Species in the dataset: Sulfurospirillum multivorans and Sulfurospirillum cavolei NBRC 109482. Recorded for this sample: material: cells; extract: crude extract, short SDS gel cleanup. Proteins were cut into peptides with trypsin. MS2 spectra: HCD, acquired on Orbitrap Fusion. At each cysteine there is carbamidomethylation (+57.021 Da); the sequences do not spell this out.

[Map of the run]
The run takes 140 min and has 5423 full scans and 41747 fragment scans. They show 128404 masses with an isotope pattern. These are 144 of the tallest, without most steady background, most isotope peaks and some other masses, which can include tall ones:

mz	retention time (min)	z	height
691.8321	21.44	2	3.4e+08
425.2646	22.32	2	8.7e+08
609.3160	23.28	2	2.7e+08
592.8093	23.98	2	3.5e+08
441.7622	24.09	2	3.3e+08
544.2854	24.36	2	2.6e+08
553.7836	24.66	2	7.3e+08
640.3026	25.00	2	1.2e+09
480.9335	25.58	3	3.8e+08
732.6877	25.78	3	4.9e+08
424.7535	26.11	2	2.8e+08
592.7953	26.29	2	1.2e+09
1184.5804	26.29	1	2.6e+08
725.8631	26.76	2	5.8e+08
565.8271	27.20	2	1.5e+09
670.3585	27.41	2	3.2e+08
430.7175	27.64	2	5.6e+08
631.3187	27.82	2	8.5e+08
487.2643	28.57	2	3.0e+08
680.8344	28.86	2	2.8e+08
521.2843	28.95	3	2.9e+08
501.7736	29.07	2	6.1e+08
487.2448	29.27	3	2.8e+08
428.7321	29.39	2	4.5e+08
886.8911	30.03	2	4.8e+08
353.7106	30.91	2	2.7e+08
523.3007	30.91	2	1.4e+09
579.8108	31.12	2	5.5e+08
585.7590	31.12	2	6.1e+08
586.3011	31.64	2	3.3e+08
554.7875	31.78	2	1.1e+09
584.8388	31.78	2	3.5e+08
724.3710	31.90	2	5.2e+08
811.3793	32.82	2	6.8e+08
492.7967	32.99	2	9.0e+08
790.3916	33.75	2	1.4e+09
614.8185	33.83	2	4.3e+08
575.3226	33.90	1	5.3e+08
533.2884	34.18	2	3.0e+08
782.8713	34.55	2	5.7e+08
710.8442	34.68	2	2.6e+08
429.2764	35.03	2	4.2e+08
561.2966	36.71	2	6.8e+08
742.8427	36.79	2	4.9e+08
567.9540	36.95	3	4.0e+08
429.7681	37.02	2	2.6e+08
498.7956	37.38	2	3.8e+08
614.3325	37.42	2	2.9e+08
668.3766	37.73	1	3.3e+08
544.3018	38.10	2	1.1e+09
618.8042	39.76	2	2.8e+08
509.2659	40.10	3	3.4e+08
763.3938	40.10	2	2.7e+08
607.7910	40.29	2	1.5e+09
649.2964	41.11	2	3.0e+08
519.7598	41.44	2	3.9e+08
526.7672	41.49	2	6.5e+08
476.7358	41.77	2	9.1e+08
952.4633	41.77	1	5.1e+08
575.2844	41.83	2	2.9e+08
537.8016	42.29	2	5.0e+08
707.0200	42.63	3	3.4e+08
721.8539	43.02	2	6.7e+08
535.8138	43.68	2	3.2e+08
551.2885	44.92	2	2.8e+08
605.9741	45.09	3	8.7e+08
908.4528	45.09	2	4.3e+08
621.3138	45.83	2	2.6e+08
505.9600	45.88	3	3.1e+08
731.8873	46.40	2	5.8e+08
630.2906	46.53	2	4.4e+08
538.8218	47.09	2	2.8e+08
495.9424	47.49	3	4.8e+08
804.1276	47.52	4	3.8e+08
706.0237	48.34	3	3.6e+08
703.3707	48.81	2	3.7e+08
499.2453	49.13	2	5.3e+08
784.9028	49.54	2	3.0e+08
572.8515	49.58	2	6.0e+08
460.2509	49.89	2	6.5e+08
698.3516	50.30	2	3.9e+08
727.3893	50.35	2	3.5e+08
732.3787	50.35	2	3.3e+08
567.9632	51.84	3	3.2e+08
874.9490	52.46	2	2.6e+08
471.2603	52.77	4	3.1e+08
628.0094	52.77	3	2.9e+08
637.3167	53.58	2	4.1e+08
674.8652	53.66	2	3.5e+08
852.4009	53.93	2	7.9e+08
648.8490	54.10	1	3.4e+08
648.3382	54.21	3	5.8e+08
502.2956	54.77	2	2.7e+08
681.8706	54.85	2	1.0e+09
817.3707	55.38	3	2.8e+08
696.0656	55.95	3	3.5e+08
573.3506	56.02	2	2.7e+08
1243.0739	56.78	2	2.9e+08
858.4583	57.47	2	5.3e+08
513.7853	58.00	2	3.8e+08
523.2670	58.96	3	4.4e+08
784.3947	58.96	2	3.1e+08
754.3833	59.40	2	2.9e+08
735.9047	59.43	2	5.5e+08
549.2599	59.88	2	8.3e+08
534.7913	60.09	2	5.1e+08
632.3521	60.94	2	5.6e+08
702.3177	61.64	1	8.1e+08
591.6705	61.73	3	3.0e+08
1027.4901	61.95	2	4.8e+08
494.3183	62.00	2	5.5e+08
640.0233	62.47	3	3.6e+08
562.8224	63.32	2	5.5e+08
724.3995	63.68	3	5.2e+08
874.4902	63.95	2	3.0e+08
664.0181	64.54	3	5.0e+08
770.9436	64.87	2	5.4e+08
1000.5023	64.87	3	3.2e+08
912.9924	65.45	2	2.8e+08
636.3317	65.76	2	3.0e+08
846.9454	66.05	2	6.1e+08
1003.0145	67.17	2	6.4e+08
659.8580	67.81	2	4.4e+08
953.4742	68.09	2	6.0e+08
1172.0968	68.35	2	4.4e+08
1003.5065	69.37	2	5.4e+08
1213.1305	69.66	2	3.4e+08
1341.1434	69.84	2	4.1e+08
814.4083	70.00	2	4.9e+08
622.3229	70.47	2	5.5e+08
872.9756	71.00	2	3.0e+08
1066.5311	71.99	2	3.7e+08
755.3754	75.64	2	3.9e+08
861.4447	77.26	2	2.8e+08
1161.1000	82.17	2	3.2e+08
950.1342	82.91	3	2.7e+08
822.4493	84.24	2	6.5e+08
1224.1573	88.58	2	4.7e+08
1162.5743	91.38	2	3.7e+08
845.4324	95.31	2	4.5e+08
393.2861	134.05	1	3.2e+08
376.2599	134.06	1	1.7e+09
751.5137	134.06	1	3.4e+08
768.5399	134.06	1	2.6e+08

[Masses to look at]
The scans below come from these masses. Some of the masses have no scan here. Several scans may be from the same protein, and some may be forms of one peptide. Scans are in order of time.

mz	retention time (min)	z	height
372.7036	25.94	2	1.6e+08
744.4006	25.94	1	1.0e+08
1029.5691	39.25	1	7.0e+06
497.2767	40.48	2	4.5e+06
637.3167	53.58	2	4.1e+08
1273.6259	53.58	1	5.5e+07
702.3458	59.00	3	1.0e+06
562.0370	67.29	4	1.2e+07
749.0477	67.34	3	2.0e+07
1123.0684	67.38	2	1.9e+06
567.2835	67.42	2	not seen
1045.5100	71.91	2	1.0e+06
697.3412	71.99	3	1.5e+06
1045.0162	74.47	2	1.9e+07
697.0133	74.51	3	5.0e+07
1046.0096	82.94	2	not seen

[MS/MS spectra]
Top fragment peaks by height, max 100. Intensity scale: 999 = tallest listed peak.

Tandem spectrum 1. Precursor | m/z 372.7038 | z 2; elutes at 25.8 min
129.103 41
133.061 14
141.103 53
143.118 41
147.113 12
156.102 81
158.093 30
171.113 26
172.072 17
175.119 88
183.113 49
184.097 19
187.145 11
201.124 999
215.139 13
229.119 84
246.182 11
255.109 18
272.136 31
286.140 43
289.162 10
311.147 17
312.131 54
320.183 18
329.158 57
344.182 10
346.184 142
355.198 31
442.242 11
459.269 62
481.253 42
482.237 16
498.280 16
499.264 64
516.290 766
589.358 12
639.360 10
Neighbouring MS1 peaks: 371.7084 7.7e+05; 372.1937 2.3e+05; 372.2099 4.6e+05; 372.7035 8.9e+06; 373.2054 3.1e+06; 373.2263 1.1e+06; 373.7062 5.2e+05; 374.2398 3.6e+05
Rank 1: DIGLGNR - confident, 99%
Identified fragments: 201.124 -> a2 | 516.290 -> y5 | 346.184 -> y3 | 175.119 -> y1 | 229.119 -> b2 | 499.264 -> y5-NH3 | 459.269 -> y4 | 329.158 -> y3-NH3 | 286.140 -> b3 | 143.118 -> int. IG-CO | 272.136 -> y2-NH3 | 158.093 -> y1-NH3 | 171.113 -> int. IG | 172.072 -> int. GN | 442.242 -> y4-NH3 | 289.162 -> y2

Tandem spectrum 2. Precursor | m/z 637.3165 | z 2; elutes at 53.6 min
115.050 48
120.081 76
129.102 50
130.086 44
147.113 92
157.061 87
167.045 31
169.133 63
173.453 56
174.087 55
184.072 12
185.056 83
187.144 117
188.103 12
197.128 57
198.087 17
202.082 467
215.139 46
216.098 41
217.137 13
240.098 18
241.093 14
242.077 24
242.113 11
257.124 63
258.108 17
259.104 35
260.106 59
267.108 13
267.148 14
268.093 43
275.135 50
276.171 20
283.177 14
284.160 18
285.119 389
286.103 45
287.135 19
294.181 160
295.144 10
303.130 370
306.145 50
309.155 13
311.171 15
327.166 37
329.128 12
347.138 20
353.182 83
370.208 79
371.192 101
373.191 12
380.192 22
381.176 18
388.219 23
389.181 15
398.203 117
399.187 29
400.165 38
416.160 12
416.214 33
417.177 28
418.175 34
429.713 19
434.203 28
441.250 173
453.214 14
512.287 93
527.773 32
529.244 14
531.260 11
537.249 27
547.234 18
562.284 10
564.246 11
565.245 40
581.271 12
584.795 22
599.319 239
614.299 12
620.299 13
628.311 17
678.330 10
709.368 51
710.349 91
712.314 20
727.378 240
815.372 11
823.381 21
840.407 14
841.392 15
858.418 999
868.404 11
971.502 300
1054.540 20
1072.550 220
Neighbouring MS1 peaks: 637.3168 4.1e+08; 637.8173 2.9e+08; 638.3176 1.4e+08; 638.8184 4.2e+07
Rank 1: SNTIMQSAFFK - confident, 99%
Identified fragments: 858.418 -> y7 | 202.082 -> b2 | 285.119 -> b3-H2O | 303.130 -> b3 | 971.502 -> y8 | 727.378 -> y6 | 599.319 -> y5 | 1072.550 -> y9 | 441.250 -> y3 | 294.181 -> y2 | 187.144 -> int. TI-CO | 398.203 -> b4-H2O | 512.287 -> y4 | 147.113 -> y1 | 710.349 -> y6-NH3 | 185.056 -> b2-NH3 | 120.081 -> immonium F | 260.106 -> int. MQ | 197.128 -> int. TI-H2O | 174.087 -> a2 | 709.368 -> y6-H2O | 306.145 -> int. SAF | 275.135 -> a3 | 129.102 -> y1-H2O | 215.139 -> int. TI | 286.103 -> b3-NH3 | 130.086 -> y1-NH3 | 216.098 -> int. NT | 418.175 -> int. MQSA | 416.214 -> b4 | 527.773 -> y9-H2O^2 | 399.187 -> b4-NH3 | 434.203 -> int. QSAF | 388.219 -> a4 | 584.795 -> y10-H2O^2 | 1054.540 -> y9-H2O | 347.138 -> int. MQS | 276.171 -> y2-H2O | 287.135 -> int. QSA | 429.713 -> y7^2 | 198.087 -> int. NT-H2O | 628.311 -> precursor-H2O^2 | 841.392 -> y7-NH3 | 453.214 -> int. SAFF | 840.407 -> y7-H2O | 267.148 -> int. FF-CO | 529.244 -> b5-H2O | 188.103 -> int. NT-CO | 373.191 -> int. IMQ | 184.072 -> b2-H2O | 329.128 -> int. MQS-H2O | 815.372 -> b8-H2O | 295.144 -> int. FF

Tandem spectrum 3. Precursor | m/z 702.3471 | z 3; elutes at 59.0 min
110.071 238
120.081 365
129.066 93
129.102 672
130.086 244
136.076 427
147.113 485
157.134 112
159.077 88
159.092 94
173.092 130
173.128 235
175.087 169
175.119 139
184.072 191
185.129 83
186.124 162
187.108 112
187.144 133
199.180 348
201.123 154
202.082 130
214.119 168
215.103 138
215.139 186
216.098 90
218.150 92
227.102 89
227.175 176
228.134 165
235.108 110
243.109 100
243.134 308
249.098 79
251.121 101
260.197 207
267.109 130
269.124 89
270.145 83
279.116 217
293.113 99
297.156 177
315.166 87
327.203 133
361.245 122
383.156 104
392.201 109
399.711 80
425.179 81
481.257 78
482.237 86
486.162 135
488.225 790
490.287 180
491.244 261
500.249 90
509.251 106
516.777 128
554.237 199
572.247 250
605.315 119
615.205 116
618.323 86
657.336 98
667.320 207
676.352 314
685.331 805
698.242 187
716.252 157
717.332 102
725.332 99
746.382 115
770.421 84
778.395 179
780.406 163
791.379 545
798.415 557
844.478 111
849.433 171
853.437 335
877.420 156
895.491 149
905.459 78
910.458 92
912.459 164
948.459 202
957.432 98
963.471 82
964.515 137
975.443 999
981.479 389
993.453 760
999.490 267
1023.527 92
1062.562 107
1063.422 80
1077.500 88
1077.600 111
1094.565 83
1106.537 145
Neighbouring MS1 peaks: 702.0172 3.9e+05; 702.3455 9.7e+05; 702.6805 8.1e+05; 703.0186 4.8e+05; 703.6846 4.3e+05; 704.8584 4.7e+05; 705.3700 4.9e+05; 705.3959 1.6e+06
Rank 1: EHGTFLLNSIW[Oxidation]DADETIK - fairly confident, 90%
Identified fragments: 975.443 -> y8-H2O | 685.331 -> b6 | 488.225 -> y8-H2O^2 | 993.453 -> y8 | 129.102 -> y1-H2O | 798.415 -> b7 | 791.379 -> y7 | 147.113 -> y1 | 981.479 -> b9-H2O | 120.081 -> immonium F | 199.180 -> int. LL-CO | 676.352 -> y6 | 999.490 -> b9 | 491.244 -> b9-H2O^2 | 572.247 -> b5 | 130.086 -> y1-NH3 | 110.071 -> immonium H | 173.128 -> int. SI-CO | 260.197 -> y2 | 667.320 -> b6-H2O | 554.237 -> b5-H2O | 184.072 -> int. NS-H2O | 215.139 -> int. TI | 490.287 -> y4 | 297.156 -> int. LNS-H2O | 227.175 -> int. LL | 228.134 -> int. LN | 912.459 -> b8 | 780.406 -> b7-H2O | 201.123 -> int. SI | 1106.537 -> y9 | 187.144 -> int. TI-CO | 202.082 -> int. NS | 267.109 -> b2 | 361.245 -> y3 | 605.315 -> y5 | 657.336 -> a6 | 159.092 -> immonium W | 500.249 -> b9^2 | 159.077 -> int. GT | 315.166 -> int. LNS | 770.421 -> a7 | 1094.565 -> b10-H2O | 425.179 -> b4 | 399.711 -> b7^2 | 249.098 -> b2-H2O

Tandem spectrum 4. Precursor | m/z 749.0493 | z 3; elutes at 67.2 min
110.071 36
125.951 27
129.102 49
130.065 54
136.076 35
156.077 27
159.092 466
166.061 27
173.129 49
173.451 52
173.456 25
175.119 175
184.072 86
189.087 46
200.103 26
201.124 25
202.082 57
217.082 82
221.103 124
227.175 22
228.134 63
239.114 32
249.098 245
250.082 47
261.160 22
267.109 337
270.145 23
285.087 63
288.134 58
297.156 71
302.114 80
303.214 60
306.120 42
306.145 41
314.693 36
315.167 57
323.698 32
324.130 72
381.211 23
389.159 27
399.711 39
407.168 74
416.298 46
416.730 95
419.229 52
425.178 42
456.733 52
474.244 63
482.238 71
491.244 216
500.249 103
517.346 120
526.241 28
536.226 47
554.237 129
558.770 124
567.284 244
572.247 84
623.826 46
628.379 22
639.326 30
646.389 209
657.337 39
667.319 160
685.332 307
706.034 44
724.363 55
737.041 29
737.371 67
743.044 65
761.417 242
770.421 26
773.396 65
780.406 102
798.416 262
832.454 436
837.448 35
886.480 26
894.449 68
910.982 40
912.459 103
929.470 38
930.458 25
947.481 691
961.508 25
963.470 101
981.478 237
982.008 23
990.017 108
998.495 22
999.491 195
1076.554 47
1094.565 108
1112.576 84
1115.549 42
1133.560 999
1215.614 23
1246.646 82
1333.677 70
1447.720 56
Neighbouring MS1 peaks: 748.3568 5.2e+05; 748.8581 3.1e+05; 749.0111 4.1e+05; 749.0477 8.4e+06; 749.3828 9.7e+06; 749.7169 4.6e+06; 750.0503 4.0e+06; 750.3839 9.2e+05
Compared with scan 3, the neutral mass is about 140.11 Da heavier. Shared peaks include scan 3's b4, b5, b6, b7, b7^2, b8, b9 and b9^2. Shifted by that mass: scan 3's y8 to 1133.560 (y9 here), y9 to 1246.646 (y10 here).
Rank 1: EHGTFLLNSIWDADETIKR - confident, 99%
Identified fragments: 1133.560 -> y9 | 947.481 -> y8 | 159.092 -> immonium W | 832.454 -> y7 | 267.109 -> b2 | 685.332 -> b6 | 798.416 -> b7 | 249.098 -> b2-H2O | 567.284 -> y9^2 | 761.417 -> y6 | 981.478 -> b9-H2O | 491.244 -> b9-H2O^2 | 646.389 -> y5 | 999.491 -> b9 | 175.119 -> y1 | 667.319 -> b6-H2O | 554.237 -> b5-H2O | 558.770 -> y9-NH3^2 | 517.346 -> y4 | 1094.565 -> b10-H2O | 990.017 -> y17^2 | 500.249 -> b9^2 | 912.459 -> b8 | 780.406 -> b7-H2O | 416.730 -> y7^2 | 184.072 -> int. NS-H2O | 572.247 -> b5 | 1112.576 -> b10 | 1246.646 -> y10 | 302.114 -> int. WD | 407.168 -> b4-H2O | 324.130 -> b3 | 297.156 -> int. LNS-H2O | 1333.677 -> y11 | 894.449 -> b8-H2O | 743.044 -> precursor-H2O^3 | 228.134 -> int. LN | 474.244 -> y8^2 | 303.214 -> y2 | 288.134 -> int. GTF-H2O | 315.167 -> int. LNS | 202.082 -> int. NS | 1447.720 -> y12 | 724.363 -> y12^2 | 456.733 -> b8^2 | 419.229 -> int. GTFL | 173.129 -> int. SI-CO | 416.298 -> y3 | 623.826 -> y10^2 | 706.034 -> y18^3 | 306.120 -> b3-H2O | 425.178 -> b4 | 1115.549 -> y9-H2O | 306.145 -> int. GTF | 910.982 -> y15^2 | 399.711 -> b7^2 | 657.337 -> a6 | 929.470 -> y8-H2O | 314.693 -> y5-H2O^2 | 110.071 -> immonium H | 837.448 -> y14^2 | 323.698 -> y5^2 | 239.114 -> a2 | 770.421 -> a7 | 930.458 -> y8-NH3 | 961.508 -> y16^2 | 201.124 -> int. SI | 381.211 -> y6^2 | 261.160 -> int. FL | 628.379 -> y5-H2O | 227.175 -> int. LL

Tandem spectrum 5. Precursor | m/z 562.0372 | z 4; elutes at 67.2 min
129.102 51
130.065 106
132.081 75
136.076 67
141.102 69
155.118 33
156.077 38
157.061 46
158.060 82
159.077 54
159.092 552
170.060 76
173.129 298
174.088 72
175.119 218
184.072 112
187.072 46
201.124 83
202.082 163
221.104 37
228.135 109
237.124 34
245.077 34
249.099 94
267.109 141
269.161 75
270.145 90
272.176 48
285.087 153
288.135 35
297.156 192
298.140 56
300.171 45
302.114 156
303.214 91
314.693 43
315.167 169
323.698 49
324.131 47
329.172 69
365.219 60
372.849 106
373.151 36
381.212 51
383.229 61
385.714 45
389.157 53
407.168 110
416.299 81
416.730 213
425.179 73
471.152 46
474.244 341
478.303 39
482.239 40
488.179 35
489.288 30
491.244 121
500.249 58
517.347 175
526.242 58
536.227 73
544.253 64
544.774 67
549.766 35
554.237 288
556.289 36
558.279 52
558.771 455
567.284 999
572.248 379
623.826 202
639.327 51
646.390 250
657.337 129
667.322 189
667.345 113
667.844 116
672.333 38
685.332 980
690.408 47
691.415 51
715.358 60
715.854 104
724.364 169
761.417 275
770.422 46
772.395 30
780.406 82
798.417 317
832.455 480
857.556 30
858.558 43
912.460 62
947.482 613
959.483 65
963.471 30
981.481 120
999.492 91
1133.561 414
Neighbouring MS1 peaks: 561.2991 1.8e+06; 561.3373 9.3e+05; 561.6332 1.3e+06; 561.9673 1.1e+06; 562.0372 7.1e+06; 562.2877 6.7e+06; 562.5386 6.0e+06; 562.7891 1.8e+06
The same neutral mass as scan 4, in a different charge state and at about the same time. The peaks in common include that scan's y7, y7^2, y8, y8^2, y9, y9^2, y10^2 and y12^2.
Rank 1: EHGTFLLNSIWDADETIKR - confident, 99%
Identified fragments: 567.284 -> y9^2 | 685.332 -> b6 | 947.482 -> y8 | 159.092 -> immonium W | 832.455 -> y7 | 558.771 -> y9-NH3^2 | 1133.561 -> y9 | 572.248 -> b5 | 474.244 -> y8^2 | 798.417 -> b7 | 173.129 -> int. SI-CO | 554.237 -> b5-H2O | 761.417 -> y6 | 646.390 -> y5 | 175.119 -> y1 | 416.730 -> y7^2 | 623.826 -> y10^2 | 297.156 -> int. LNS-H2O | 667.322 -> b6-H2O | 517.347 -> y4 | 315.167 -> int. LNS | 724.364 -> y12^2 | 202.082 -> int. NS | 302.114 -> int. WD | 267.109 -> b2 | 657.337 -> a6 | 491.244 -> b9-H2O^2 | 981.481 -> b9-H2O | 667.844 -> y11^2 13C | 667.345 -> y11^2 | 184.072 -> int. NS-H2O | 407.168 -> b4-H2O | 228.135 -> int. LN | 715.854 -> y12-NH3^2 | 249.099 -> b2-H2O | 999.492 -> b9 | 303.214 -> y2 | 201.124 -> int. SI | 780.406 -> b7-H2O | 416.299 -> y3 | 425.179 -> b4 | 174.088 -> int. NS-CO | 544.253 -> a5 | 912.460 -> b8 | 715.358 -> y12-H2O^2 | 500.249 -> b9^2 | 159.077 -> int. GT | 558.279 -> y9-H2O^2 | 381.212 -> y6^2 | 323.698 -> y5^2 | 272.176 -> int. IW-CO | 324.131 -> b3 | 187.072 -> int. DA | 770.422 -> a7 | 300.171 -> int. IW | 314.693 -> y5-H2O^2 | 373.151 -> int. WDA | 488.179 -> int. WDAD | 245.077 -> int. DE | 772.395 -> y13-NH3^2

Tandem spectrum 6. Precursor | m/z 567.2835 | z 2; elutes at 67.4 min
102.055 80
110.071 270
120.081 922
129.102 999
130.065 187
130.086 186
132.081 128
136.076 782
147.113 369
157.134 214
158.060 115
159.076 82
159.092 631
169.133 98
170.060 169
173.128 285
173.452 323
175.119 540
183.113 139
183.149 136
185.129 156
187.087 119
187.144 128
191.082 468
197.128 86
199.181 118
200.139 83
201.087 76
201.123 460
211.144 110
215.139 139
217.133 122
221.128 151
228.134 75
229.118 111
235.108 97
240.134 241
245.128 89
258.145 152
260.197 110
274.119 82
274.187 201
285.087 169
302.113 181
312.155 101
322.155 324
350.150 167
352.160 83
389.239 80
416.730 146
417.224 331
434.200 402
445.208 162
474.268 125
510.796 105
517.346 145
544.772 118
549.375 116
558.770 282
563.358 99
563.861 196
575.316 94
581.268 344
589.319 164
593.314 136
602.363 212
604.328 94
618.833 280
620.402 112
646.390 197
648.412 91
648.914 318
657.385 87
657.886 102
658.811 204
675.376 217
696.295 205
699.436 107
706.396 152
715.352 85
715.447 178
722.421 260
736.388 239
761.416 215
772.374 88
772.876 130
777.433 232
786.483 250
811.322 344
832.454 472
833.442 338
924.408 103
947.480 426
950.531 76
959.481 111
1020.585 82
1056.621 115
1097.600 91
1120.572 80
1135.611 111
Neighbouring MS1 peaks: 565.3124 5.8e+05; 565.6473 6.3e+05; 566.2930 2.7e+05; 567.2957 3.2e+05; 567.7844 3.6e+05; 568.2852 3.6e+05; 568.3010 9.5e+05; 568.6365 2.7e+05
Against scan 5, this peptide measures about 1111.57 Da lighter. The peaks in common include scan 5's y1, y4, y5, y6, y7, y7^2 and y8.
Rank 1: WDADETIKR - fairly confident, 95%
Identified fragments: 159.092 -> immonium W | 175.119 -> y1 | 832.454 -> y7 | 947.480 -> y8 | 558.770 -> precursor-NH3^2 | 761.416 -> y6 | 646.390 -> y5 | 302.113 -> b2 | 416.730 -> y7^2 | 517.346 -> y4 | 274.119 -> a2 | 102.055 -> immonium E

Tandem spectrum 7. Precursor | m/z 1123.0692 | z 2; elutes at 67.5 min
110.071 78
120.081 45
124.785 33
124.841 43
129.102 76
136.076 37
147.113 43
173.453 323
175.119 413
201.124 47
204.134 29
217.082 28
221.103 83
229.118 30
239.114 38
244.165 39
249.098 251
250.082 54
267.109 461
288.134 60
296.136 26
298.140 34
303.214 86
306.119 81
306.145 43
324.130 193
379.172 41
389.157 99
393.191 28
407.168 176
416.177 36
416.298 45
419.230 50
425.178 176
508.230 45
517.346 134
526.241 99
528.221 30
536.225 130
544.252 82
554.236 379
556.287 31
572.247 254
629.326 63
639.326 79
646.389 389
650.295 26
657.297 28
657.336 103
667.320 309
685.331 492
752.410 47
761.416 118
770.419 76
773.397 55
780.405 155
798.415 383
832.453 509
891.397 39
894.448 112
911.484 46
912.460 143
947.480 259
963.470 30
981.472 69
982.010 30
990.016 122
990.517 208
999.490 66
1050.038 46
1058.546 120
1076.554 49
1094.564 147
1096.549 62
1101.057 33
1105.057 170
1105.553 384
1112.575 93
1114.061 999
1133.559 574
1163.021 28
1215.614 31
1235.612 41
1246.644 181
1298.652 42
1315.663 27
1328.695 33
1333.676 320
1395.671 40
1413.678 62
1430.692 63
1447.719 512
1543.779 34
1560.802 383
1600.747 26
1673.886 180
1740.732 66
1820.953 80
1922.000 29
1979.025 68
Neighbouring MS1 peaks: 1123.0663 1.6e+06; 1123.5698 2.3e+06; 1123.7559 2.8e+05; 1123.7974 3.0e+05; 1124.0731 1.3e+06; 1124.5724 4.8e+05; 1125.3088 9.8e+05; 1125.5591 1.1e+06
The same neutral mass as scan 4, in a different charge state and at about the same time. Shared peaks include that scan's y6, y7, y8, y9, y10, y11, y12 and y17^2.
Rank 1: EHGTFLLNSIWDADETIKR - confident, 99%
Identified fragments: 1114.061 -> precursor-H2O^2 | 1133.559 -> y9 | 1447.719 -> y12 | 832.453 -> y7 | 685.331 -> b6 | 267.109 -> b2 | 175.119 -> y1 | 646.389 -> y5 | 1560.802 -> y13 | 798.415 -> b7 | 554.236 -> b5-H2O | 1333.676 -> y11 | 667.320 -> b6-H2O | 947.480 -> y8 | 572.247 -> b5 | 249.098 -> b2-H2O | 990.517 -> y17^2 13C | 324.130 -> b3 | 1246.644 -> y10 | 1673.886 -> y14 | 407.168 -> b4-H2O | 425.178 -> b4 | 780.405 -> b7-H2O | 1094.564 -> b10-H2O | 912.460 -> b8 | 517.346 -> y4 | 990.016 -> y17^2 | 1058.546 -> y18^2 | 761.416 -> y6 | 894.448 -> b8-H2O | 657.336 -> a6 | 1112.575 -> b10 | 303.214 -> y2 | 544.252 -> a5 | 306.119 -> b3-H2O | 1820.953 -> y15 | 110.071 -> immonium H | 770.419 -> a7 | 981.472 -> b9-H2O | 1979.025 -> y17 | 999.490 -> b9 | 1430.692 -> y12-NH3 | 1413.678 -> b12 | 288.134 -> int. GTF-H2O | 419.230 -> int. GTFL | 201.124 -> int. SI | 1050.038 -> y18-NH3^2 | 120.081 -> immonium F | 416.298 -> y3 | 306.145 -> int. GTF | 1298.652 -> b11 | 1395.671 -> b12-H2O | 239.114 -> a2 | 1543.779 -> y13-NH3 | 1922.000 -> y16 | 1315.663 -> y11-H2O | 296.136 -> a3
Probably co-isolated: SEAQLECVINNTIGFEHVGK [z=2] - 147.113 -> y1 | 204.134 -> y2 | 217.082 -> b2 | 416.177 -> b4 | 773.397 -> y7 | 1215.614 -> y11 | 1328.695 -> y12

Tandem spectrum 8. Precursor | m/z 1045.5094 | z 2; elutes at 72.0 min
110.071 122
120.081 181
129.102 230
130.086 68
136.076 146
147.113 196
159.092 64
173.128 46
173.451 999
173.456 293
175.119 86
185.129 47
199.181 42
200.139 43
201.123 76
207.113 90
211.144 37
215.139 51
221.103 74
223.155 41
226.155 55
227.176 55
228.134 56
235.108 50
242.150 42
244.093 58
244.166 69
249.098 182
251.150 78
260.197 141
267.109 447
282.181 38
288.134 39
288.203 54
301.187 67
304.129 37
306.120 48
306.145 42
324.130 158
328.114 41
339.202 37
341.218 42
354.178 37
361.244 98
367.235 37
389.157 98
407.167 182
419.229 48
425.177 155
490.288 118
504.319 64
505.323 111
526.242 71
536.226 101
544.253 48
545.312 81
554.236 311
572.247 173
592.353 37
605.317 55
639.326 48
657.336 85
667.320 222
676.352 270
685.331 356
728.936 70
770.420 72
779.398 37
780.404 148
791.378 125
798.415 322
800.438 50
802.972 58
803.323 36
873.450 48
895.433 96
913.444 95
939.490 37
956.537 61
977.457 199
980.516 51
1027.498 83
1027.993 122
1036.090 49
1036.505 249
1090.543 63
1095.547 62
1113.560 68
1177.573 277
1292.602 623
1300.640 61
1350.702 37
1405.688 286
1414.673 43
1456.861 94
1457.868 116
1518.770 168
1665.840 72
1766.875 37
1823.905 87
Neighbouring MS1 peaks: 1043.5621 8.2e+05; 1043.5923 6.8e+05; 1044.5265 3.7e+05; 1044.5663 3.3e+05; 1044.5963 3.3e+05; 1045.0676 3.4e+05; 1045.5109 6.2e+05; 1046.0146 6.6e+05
Against scan 3, the neutral mass is about 15.02 Da lighter. Shared peaks include that scan's b7, y1, y2, y3, y4, y5, y6 and y7.
Rank 1: EHGTFLLN[Deamidated]SIWDADETIK - confident, 99%
Identified fragments: 1292.602 -> y11 | 267.109 -> b2 | 685.331 -> b6 | 798.415 -> b7 | 554.236 -> b5-H2O | 1405.688 -> y12 | 1177.573 -> y10 | 676.352 -> y6 | 1036.505 -> precursor-H2O^2 | 129.102 -> y1-H2O | 667.320 -> b6-H2O | 977.457 -> y8 | 147.113 -> y1 | 249.098 -> b2-H2O | 407.167 -> b4-H2O | 120.081 -> immonium F | 572.247 -> b5 | 1518.770 -> y13 | 324.130 -> b3 | 425.177 -> b4 | 780.404 -> b7-H2O | 260.197 -> y2 | 791.378 -> y7 | 110.071 -> immonium H | 490.288 -> y4 | 361.244 -> y3 | 895.433 -> b8-H2O | 913.444 -> b8 | 1823.905 -> y16 | 657.336 -> a6 | 201.123 -> int. SI | 770.420 -> a7 | 1665.840 -> y14 | 1113.560 -> b10 | 130.086 -> y1-NH3 | 159.092 -> immonium W | 1090.543 -> y9 | 1095.547 -> b10-H2O | 227.176 -> int. LL | 605.317 -> y5 | 215.139 -> int. TI | 419.229 -> int. GTFL | 306.120 -> b3-H2O | 544.253 -> a5 | 173.128 -> int. SI-CO | 1414.673 -> b12 | 306.145 -> int. GTF | 199.181 -> int. LL-CO | 288.134 -> int. GTF-H2O | 1766.875 -> y15

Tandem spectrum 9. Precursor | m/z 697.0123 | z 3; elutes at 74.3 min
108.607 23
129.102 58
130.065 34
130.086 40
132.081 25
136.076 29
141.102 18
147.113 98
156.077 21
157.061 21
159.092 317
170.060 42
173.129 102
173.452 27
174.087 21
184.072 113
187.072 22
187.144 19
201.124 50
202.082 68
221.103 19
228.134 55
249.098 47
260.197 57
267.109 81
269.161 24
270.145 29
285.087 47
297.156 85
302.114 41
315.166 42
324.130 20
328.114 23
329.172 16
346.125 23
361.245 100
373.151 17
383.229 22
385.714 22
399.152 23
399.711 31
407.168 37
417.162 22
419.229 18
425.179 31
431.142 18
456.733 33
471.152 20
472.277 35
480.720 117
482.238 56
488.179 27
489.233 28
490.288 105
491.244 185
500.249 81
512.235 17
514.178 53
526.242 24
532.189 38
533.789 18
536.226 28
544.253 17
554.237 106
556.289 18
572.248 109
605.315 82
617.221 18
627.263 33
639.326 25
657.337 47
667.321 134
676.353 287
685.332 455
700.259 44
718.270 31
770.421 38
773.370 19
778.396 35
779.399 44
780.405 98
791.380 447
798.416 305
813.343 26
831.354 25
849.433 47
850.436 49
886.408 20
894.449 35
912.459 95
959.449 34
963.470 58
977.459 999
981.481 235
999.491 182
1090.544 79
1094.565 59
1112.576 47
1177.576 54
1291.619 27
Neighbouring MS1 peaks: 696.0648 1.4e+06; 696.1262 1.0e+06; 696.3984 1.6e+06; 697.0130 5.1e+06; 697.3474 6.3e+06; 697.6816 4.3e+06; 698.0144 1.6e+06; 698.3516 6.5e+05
Against scan 8, this peptide measures about 0.99 Da lighter. The peaks in common include scan 8's y3, y4, y5, y6, y7, y8, y9 and y10. Shifted by that mass: that scan's b8 to 912.459, b10 to 1112.576, y11 to 1291.619.
Rank 1: EHGTFLLNSIWDADETIK - confident, 99%
Identified fragments: 977.459 -> y8 | 685.332 -> b6 | 791.380 -> y7 | 159.092 -> immonium W | 798.416 -> b7 | 676.353 -> y6 | 981.481 -> b9-H2O | 491.244 -> b9-H2O^2 | 999.491 -> b9 | 667.321 -> b6-H2O | 480.720 -> y8-NH3^2 | 184.072 -> int. NS-H2O | 572.248 -> b5 | 554.237 -> b5-H2O | 490.288 -> y4 | 173.129 -> int. SI-CO | 361.245 -> y3 | 780.405 -> b7-H2O | 147.113 -> y1 | 912.459 -> b8 | 297.156 -> int. LNS-H2O | 605.315 -> y5 | 267.109 -> b2 | 500.249 -> b9^2 | 1090.544 -> y9 | 202.082 -> int. NS | 1094.565 -> b10-H2O | 129.102 -> y1-H2O | 260.197 -> y2 | 228.134 -> int. LN | 1177.576 -> y10 | 201.124 -> int. SI | 249.098 -> b2-H2O | 657.337 -> a6 | 1112.576 -> b10 | 315.166 -> int. LNS | 302.114 -> int. WD | 130.086 -> y1-NH3 | 770.421 -> a7 | 407.168 -> b4-H2O | 894.449 -> b8-H2O | 472.277 -> y4-H2O | 959.449 -> y8-H2O | 456.733 -> b8^2 | 399.711 -> b7^2 | 425.179 -> b4 | 489.233 -> y8^2 | 488.179 -> int. WDAD | 1291.619 -> y11 | 346.125 -> int. DET | 328.114 -> int. DET-H2O | 187.072 -> int. DA | 417.162 -> int. ADET | 174.087 -> int. NS-CO | 324.130 -> b3 | 773.370 -> y7-H2O | 419.229 -> int. GTFL | 431.142 -> int. DADE | 544.253 -> a5 | 373.151 -> int. WDA

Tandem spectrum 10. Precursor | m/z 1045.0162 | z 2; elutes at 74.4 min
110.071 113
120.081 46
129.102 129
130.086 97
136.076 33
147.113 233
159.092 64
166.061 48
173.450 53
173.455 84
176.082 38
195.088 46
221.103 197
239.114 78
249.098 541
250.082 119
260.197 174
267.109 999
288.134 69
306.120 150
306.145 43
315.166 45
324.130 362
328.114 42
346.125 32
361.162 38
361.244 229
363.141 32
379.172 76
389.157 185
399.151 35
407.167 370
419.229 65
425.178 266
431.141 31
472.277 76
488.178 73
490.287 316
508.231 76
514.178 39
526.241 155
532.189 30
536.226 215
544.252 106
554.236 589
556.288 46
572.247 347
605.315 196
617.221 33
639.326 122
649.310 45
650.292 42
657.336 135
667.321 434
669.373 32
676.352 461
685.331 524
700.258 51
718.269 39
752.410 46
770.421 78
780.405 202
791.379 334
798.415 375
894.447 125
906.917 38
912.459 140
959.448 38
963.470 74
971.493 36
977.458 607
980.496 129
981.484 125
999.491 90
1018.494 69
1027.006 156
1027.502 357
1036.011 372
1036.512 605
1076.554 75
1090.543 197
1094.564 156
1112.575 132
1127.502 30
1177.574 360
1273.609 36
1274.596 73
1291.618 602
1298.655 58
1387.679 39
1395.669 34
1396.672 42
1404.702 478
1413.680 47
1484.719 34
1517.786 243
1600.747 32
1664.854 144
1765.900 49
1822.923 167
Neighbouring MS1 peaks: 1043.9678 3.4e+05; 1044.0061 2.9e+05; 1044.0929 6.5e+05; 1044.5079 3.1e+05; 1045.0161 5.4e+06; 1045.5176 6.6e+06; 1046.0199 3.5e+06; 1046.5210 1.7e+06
The same neutral mass as scan 9, at another charge and at about the same time. Shared peaks include scan 9's y4, y5, y6, y7, y8, y9, y10 and y11.
Rank 1: EHGTFLLNSIWDADETIK - confident, 99%
Identified fragments: 267.109 -> b2 | 977.458 -> y8 | 1036.512 -> precursor-NH3^2 | 1291.618 -> y11 | 554.236 -> b5-H2O | 249.098 -> b2-H2O | 685.331 -> b6 | 1404.702 -> y12 | 676.352 -> y6 | 667.321 -> b6-H2O | 798.415 -> b7 | 1036.011 -> precursor-H2O^2 | 407.167 -> b4-H2O | 324.130 -> b3 | 1177.574 -> y10 | 572.247 -> b5 | 791.379 -> y7 | 490.287 -> y4 | 425.178 -> b4 | 1517.786 -> y13 | 147.113 -> y1 | 361.244 -> y3 | 780.405 -> b7-H2O | 1090.543 -> y9 | 605.315 -> y5 | 260.197 -> y2 | 1822.923 -> y16 | 1094.564 -> b10-H2O | 306.120 -> b3-H2O | 1664.854 -> y14 | 912.459 -> b8 | 657.336 -> a6 | 1112.575 -> b10 | 980.496 -> y17^2 | 129.102 -> y1-H2O | 981.484 -> b9-H2O | 894.447 -> b8-H2O | 110.071 -> immonium H | 544.252 -> a5 | 130.086 -> y1-NH3 | 999.491 -> b9 | 239.114 -> a2 | 770.421 -> a7 | 472.277 -> y4-H2O | 1274.596 -> y11-NH3 | 488.178 -> int. WDAD | 288.134 -> int. GTF-H2O | 419.229 -> int. GTFL | 159.092 -> immonium W | 1298.655 -> b11 | 1765.900 -> y15 | 1413.680 -> b12 | 120.081 -> immonium F | 195.088 -> int. HG | 315.166 -> int. LNS | 306.145 -> int. GTF | 1396.672 -> b12-H2O 13C | 328.114 -> int. DET-H2O | 1387.679 -> y12-NH3 | 959.448 -> y8-H2O | 1273.609 -> y11-H2O | 971.493 -> y17-H2O^2 | 1484.719 -> b13 | 1395.669 -> b12-H2O | 346.125 -> int. DET | 431.141 -> int. DADE

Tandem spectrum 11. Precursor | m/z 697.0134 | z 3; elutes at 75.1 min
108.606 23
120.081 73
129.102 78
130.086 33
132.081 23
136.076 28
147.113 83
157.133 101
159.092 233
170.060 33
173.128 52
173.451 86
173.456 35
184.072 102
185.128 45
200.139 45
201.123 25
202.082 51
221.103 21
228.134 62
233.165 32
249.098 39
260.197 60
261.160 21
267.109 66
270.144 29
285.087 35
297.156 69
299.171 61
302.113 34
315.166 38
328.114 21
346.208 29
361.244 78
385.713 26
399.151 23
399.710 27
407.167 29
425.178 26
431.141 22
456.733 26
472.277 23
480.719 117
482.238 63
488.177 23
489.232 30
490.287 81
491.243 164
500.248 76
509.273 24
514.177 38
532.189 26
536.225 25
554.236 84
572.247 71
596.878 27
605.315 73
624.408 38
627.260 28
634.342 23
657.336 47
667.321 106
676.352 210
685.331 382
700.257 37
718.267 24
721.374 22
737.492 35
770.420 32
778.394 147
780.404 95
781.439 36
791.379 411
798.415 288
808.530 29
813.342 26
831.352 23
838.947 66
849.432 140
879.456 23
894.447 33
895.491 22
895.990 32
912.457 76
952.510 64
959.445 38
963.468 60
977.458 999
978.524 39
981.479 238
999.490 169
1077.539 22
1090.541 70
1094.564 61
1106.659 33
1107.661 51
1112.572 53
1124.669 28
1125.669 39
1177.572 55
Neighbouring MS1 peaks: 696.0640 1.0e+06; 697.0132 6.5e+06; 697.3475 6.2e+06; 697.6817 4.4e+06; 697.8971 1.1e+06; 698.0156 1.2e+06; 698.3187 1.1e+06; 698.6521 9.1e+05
The same neutral mass as scan 10, at another charge. Recurring here: scan 10's y3, y4, y5, y6, y7, y8, y9 and y10.
Rank 1: EHGTFLLNSIWDADETIK - confident, 99%
Identified fragments: 977.458 -> y8 | 791.379 -> y7 | 685.331 -> b6 | 798.415 -> b7 | 981.479 -> b9-H2O | 159.092 -> immonium W | 676.352 -> y6 | 999.490 -> b9 | 491.243 -> b9-H2O^2 | 480.719 -> y8-NH3^2 | 667.321 -> b6-H2O | 184.072 -> int. NS-H2O | 780.404 -> b7-H2O | 554.236 -> b5-H2O | 147.113 -> y1 | 490.287 -> y4 | 361.244 -> y3 | 129.102 -> y1-H2O | 500.248 -> b9^2 | 912.457 -> b8 | 605.315 -> y5 | 120.081 -> immonium F | 572.247 -> b5 | 1090.541 -> y9 | 297.156 -> int. LNS-H2O | 267.109 -> b2 | 228.134 -> int. LN | 1094.564 -> b10-H2O | 260.197 -> y2 | 1177.572 -> y10 | 1112.572 -> b10 | 173.128 -> int. SI-CO | 202.082 -> int. NS | 657.336 -> a6 | 200.139 -> int. LN-CO | 249.098 -> b2-H2O | 959.445 -> y8-H2O | 315.166 -> int. LNS | 302.113 -> int. WD | 894.447 -> b8-H2O | 130.086 -> y1-NH3 | 770.420 -> a7 | 233.165 -> int. FL-CO | 489.232 -> y8^2 | 407.167 -> b4-H2O | 399.710 -> b7^2 | 456.733 -> b8^2 | 425.178 -> b4 | 201.123 -> int. SI | 488.177 -> int. WDAD | 472.277 -> y4-H2O | 431.141 -> int. DADE | 261.160 -> int. FL

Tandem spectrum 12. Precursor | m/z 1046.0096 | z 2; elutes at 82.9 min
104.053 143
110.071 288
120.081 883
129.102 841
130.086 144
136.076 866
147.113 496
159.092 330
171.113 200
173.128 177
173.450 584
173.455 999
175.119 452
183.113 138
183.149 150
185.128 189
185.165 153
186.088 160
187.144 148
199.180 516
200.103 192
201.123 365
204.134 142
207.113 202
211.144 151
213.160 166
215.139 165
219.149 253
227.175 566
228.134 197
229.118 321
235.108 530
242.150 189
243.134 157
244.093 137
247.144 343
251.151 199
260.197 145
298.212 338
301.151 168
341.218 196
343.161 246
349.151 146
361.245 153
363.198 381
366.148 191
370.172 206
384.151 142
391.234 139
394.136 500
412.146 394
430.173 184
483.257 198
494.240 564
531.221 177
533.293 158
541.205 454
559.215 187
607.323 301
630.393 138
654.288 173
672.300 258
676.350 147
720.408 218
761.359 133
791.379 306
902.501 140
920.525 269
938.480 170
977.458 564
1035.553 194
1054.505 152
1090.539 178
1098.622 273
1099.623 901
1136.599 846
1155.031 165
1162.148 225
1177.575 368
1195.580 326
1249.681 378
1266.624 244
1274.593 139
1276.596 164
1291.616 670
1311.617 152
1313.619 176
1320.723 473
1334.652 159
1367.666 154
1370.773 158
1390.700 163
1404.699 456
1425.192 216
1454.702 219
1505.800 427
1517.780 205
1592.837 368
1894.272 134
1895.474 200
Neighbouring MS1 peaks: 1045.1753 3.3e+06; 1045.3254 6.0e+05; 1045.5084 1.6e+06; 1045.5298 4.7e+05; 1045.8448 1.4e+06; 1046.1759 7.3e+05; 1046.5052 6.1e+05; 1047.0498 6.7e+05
Rank 1: EHGTFLLNSIWDADETIK with an M+2 precursor - fairly confident, 90%
Identified fragments: 120.081 -> immonium F | 129.102 -> y1-H2O | 1291.616 -> y11 | 977.458 -> y8 | 147.113 -> y1 | 1404.699 -> y12 | 1177.575 -> y10 | 159.092 -> immonium W | 791.379 -> y7 | 110.071 -> immonium H | 1517.780 -> y13 | 1090.539 -> y9 | 361.245 -> y3 | 676.350 -> y6 | 260.197 -> y2 | 130.086 -> y1-NH3 | 1274.593 -> y11-NH3

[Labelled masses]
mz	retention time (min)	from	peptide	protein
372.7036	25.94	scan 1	DIGLGNR	por
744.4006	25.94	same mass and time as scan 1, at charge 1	DIGLGNR	por
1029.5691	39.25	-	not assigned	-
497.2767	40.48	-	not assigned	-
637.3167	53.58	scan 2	SNTIMQSAFFK	por
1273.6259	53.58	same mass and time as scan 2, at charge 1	SNTIMQSAFFK	por
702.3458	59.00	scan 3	EHGTFLLNSIW[Oxidation]DADETIK	por
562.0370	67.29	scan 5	EHGTFLLNSIWDADETIKR	por
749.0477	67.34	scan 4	EHGTFLLNSIWDADETIKR	por
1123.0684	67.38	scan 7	EHGTFLLNSIWDADETIKR	por
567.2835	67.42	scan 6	WDADETIKR	por
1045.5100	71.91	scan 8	EHGTFLLN[Deamidated]SIWDADETIK	por
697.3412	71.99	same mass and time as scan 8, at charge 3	EHGTFLLN[Deamidated]SIWDADETIK	por
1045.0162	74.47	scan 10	EHGTFLLNSIWDADETIK	por
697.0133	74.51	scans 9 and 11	EHGTFLLNSIWDADETIK	por
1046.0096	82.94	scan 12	EHGTFLLNSIWDADETIK with an M+2 precursor	por

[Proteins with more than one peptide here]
- Scans 1, 2, 3, 4, 5, 6, 7, 8, 9, 10, 11 and 12: 5 peptides of Pyruvate-ferredoxin/flavodoxin oxidoreductase (por, A0AA86AQI5). These scans cover residues 505-523 and 550-567 of its 1187 residues.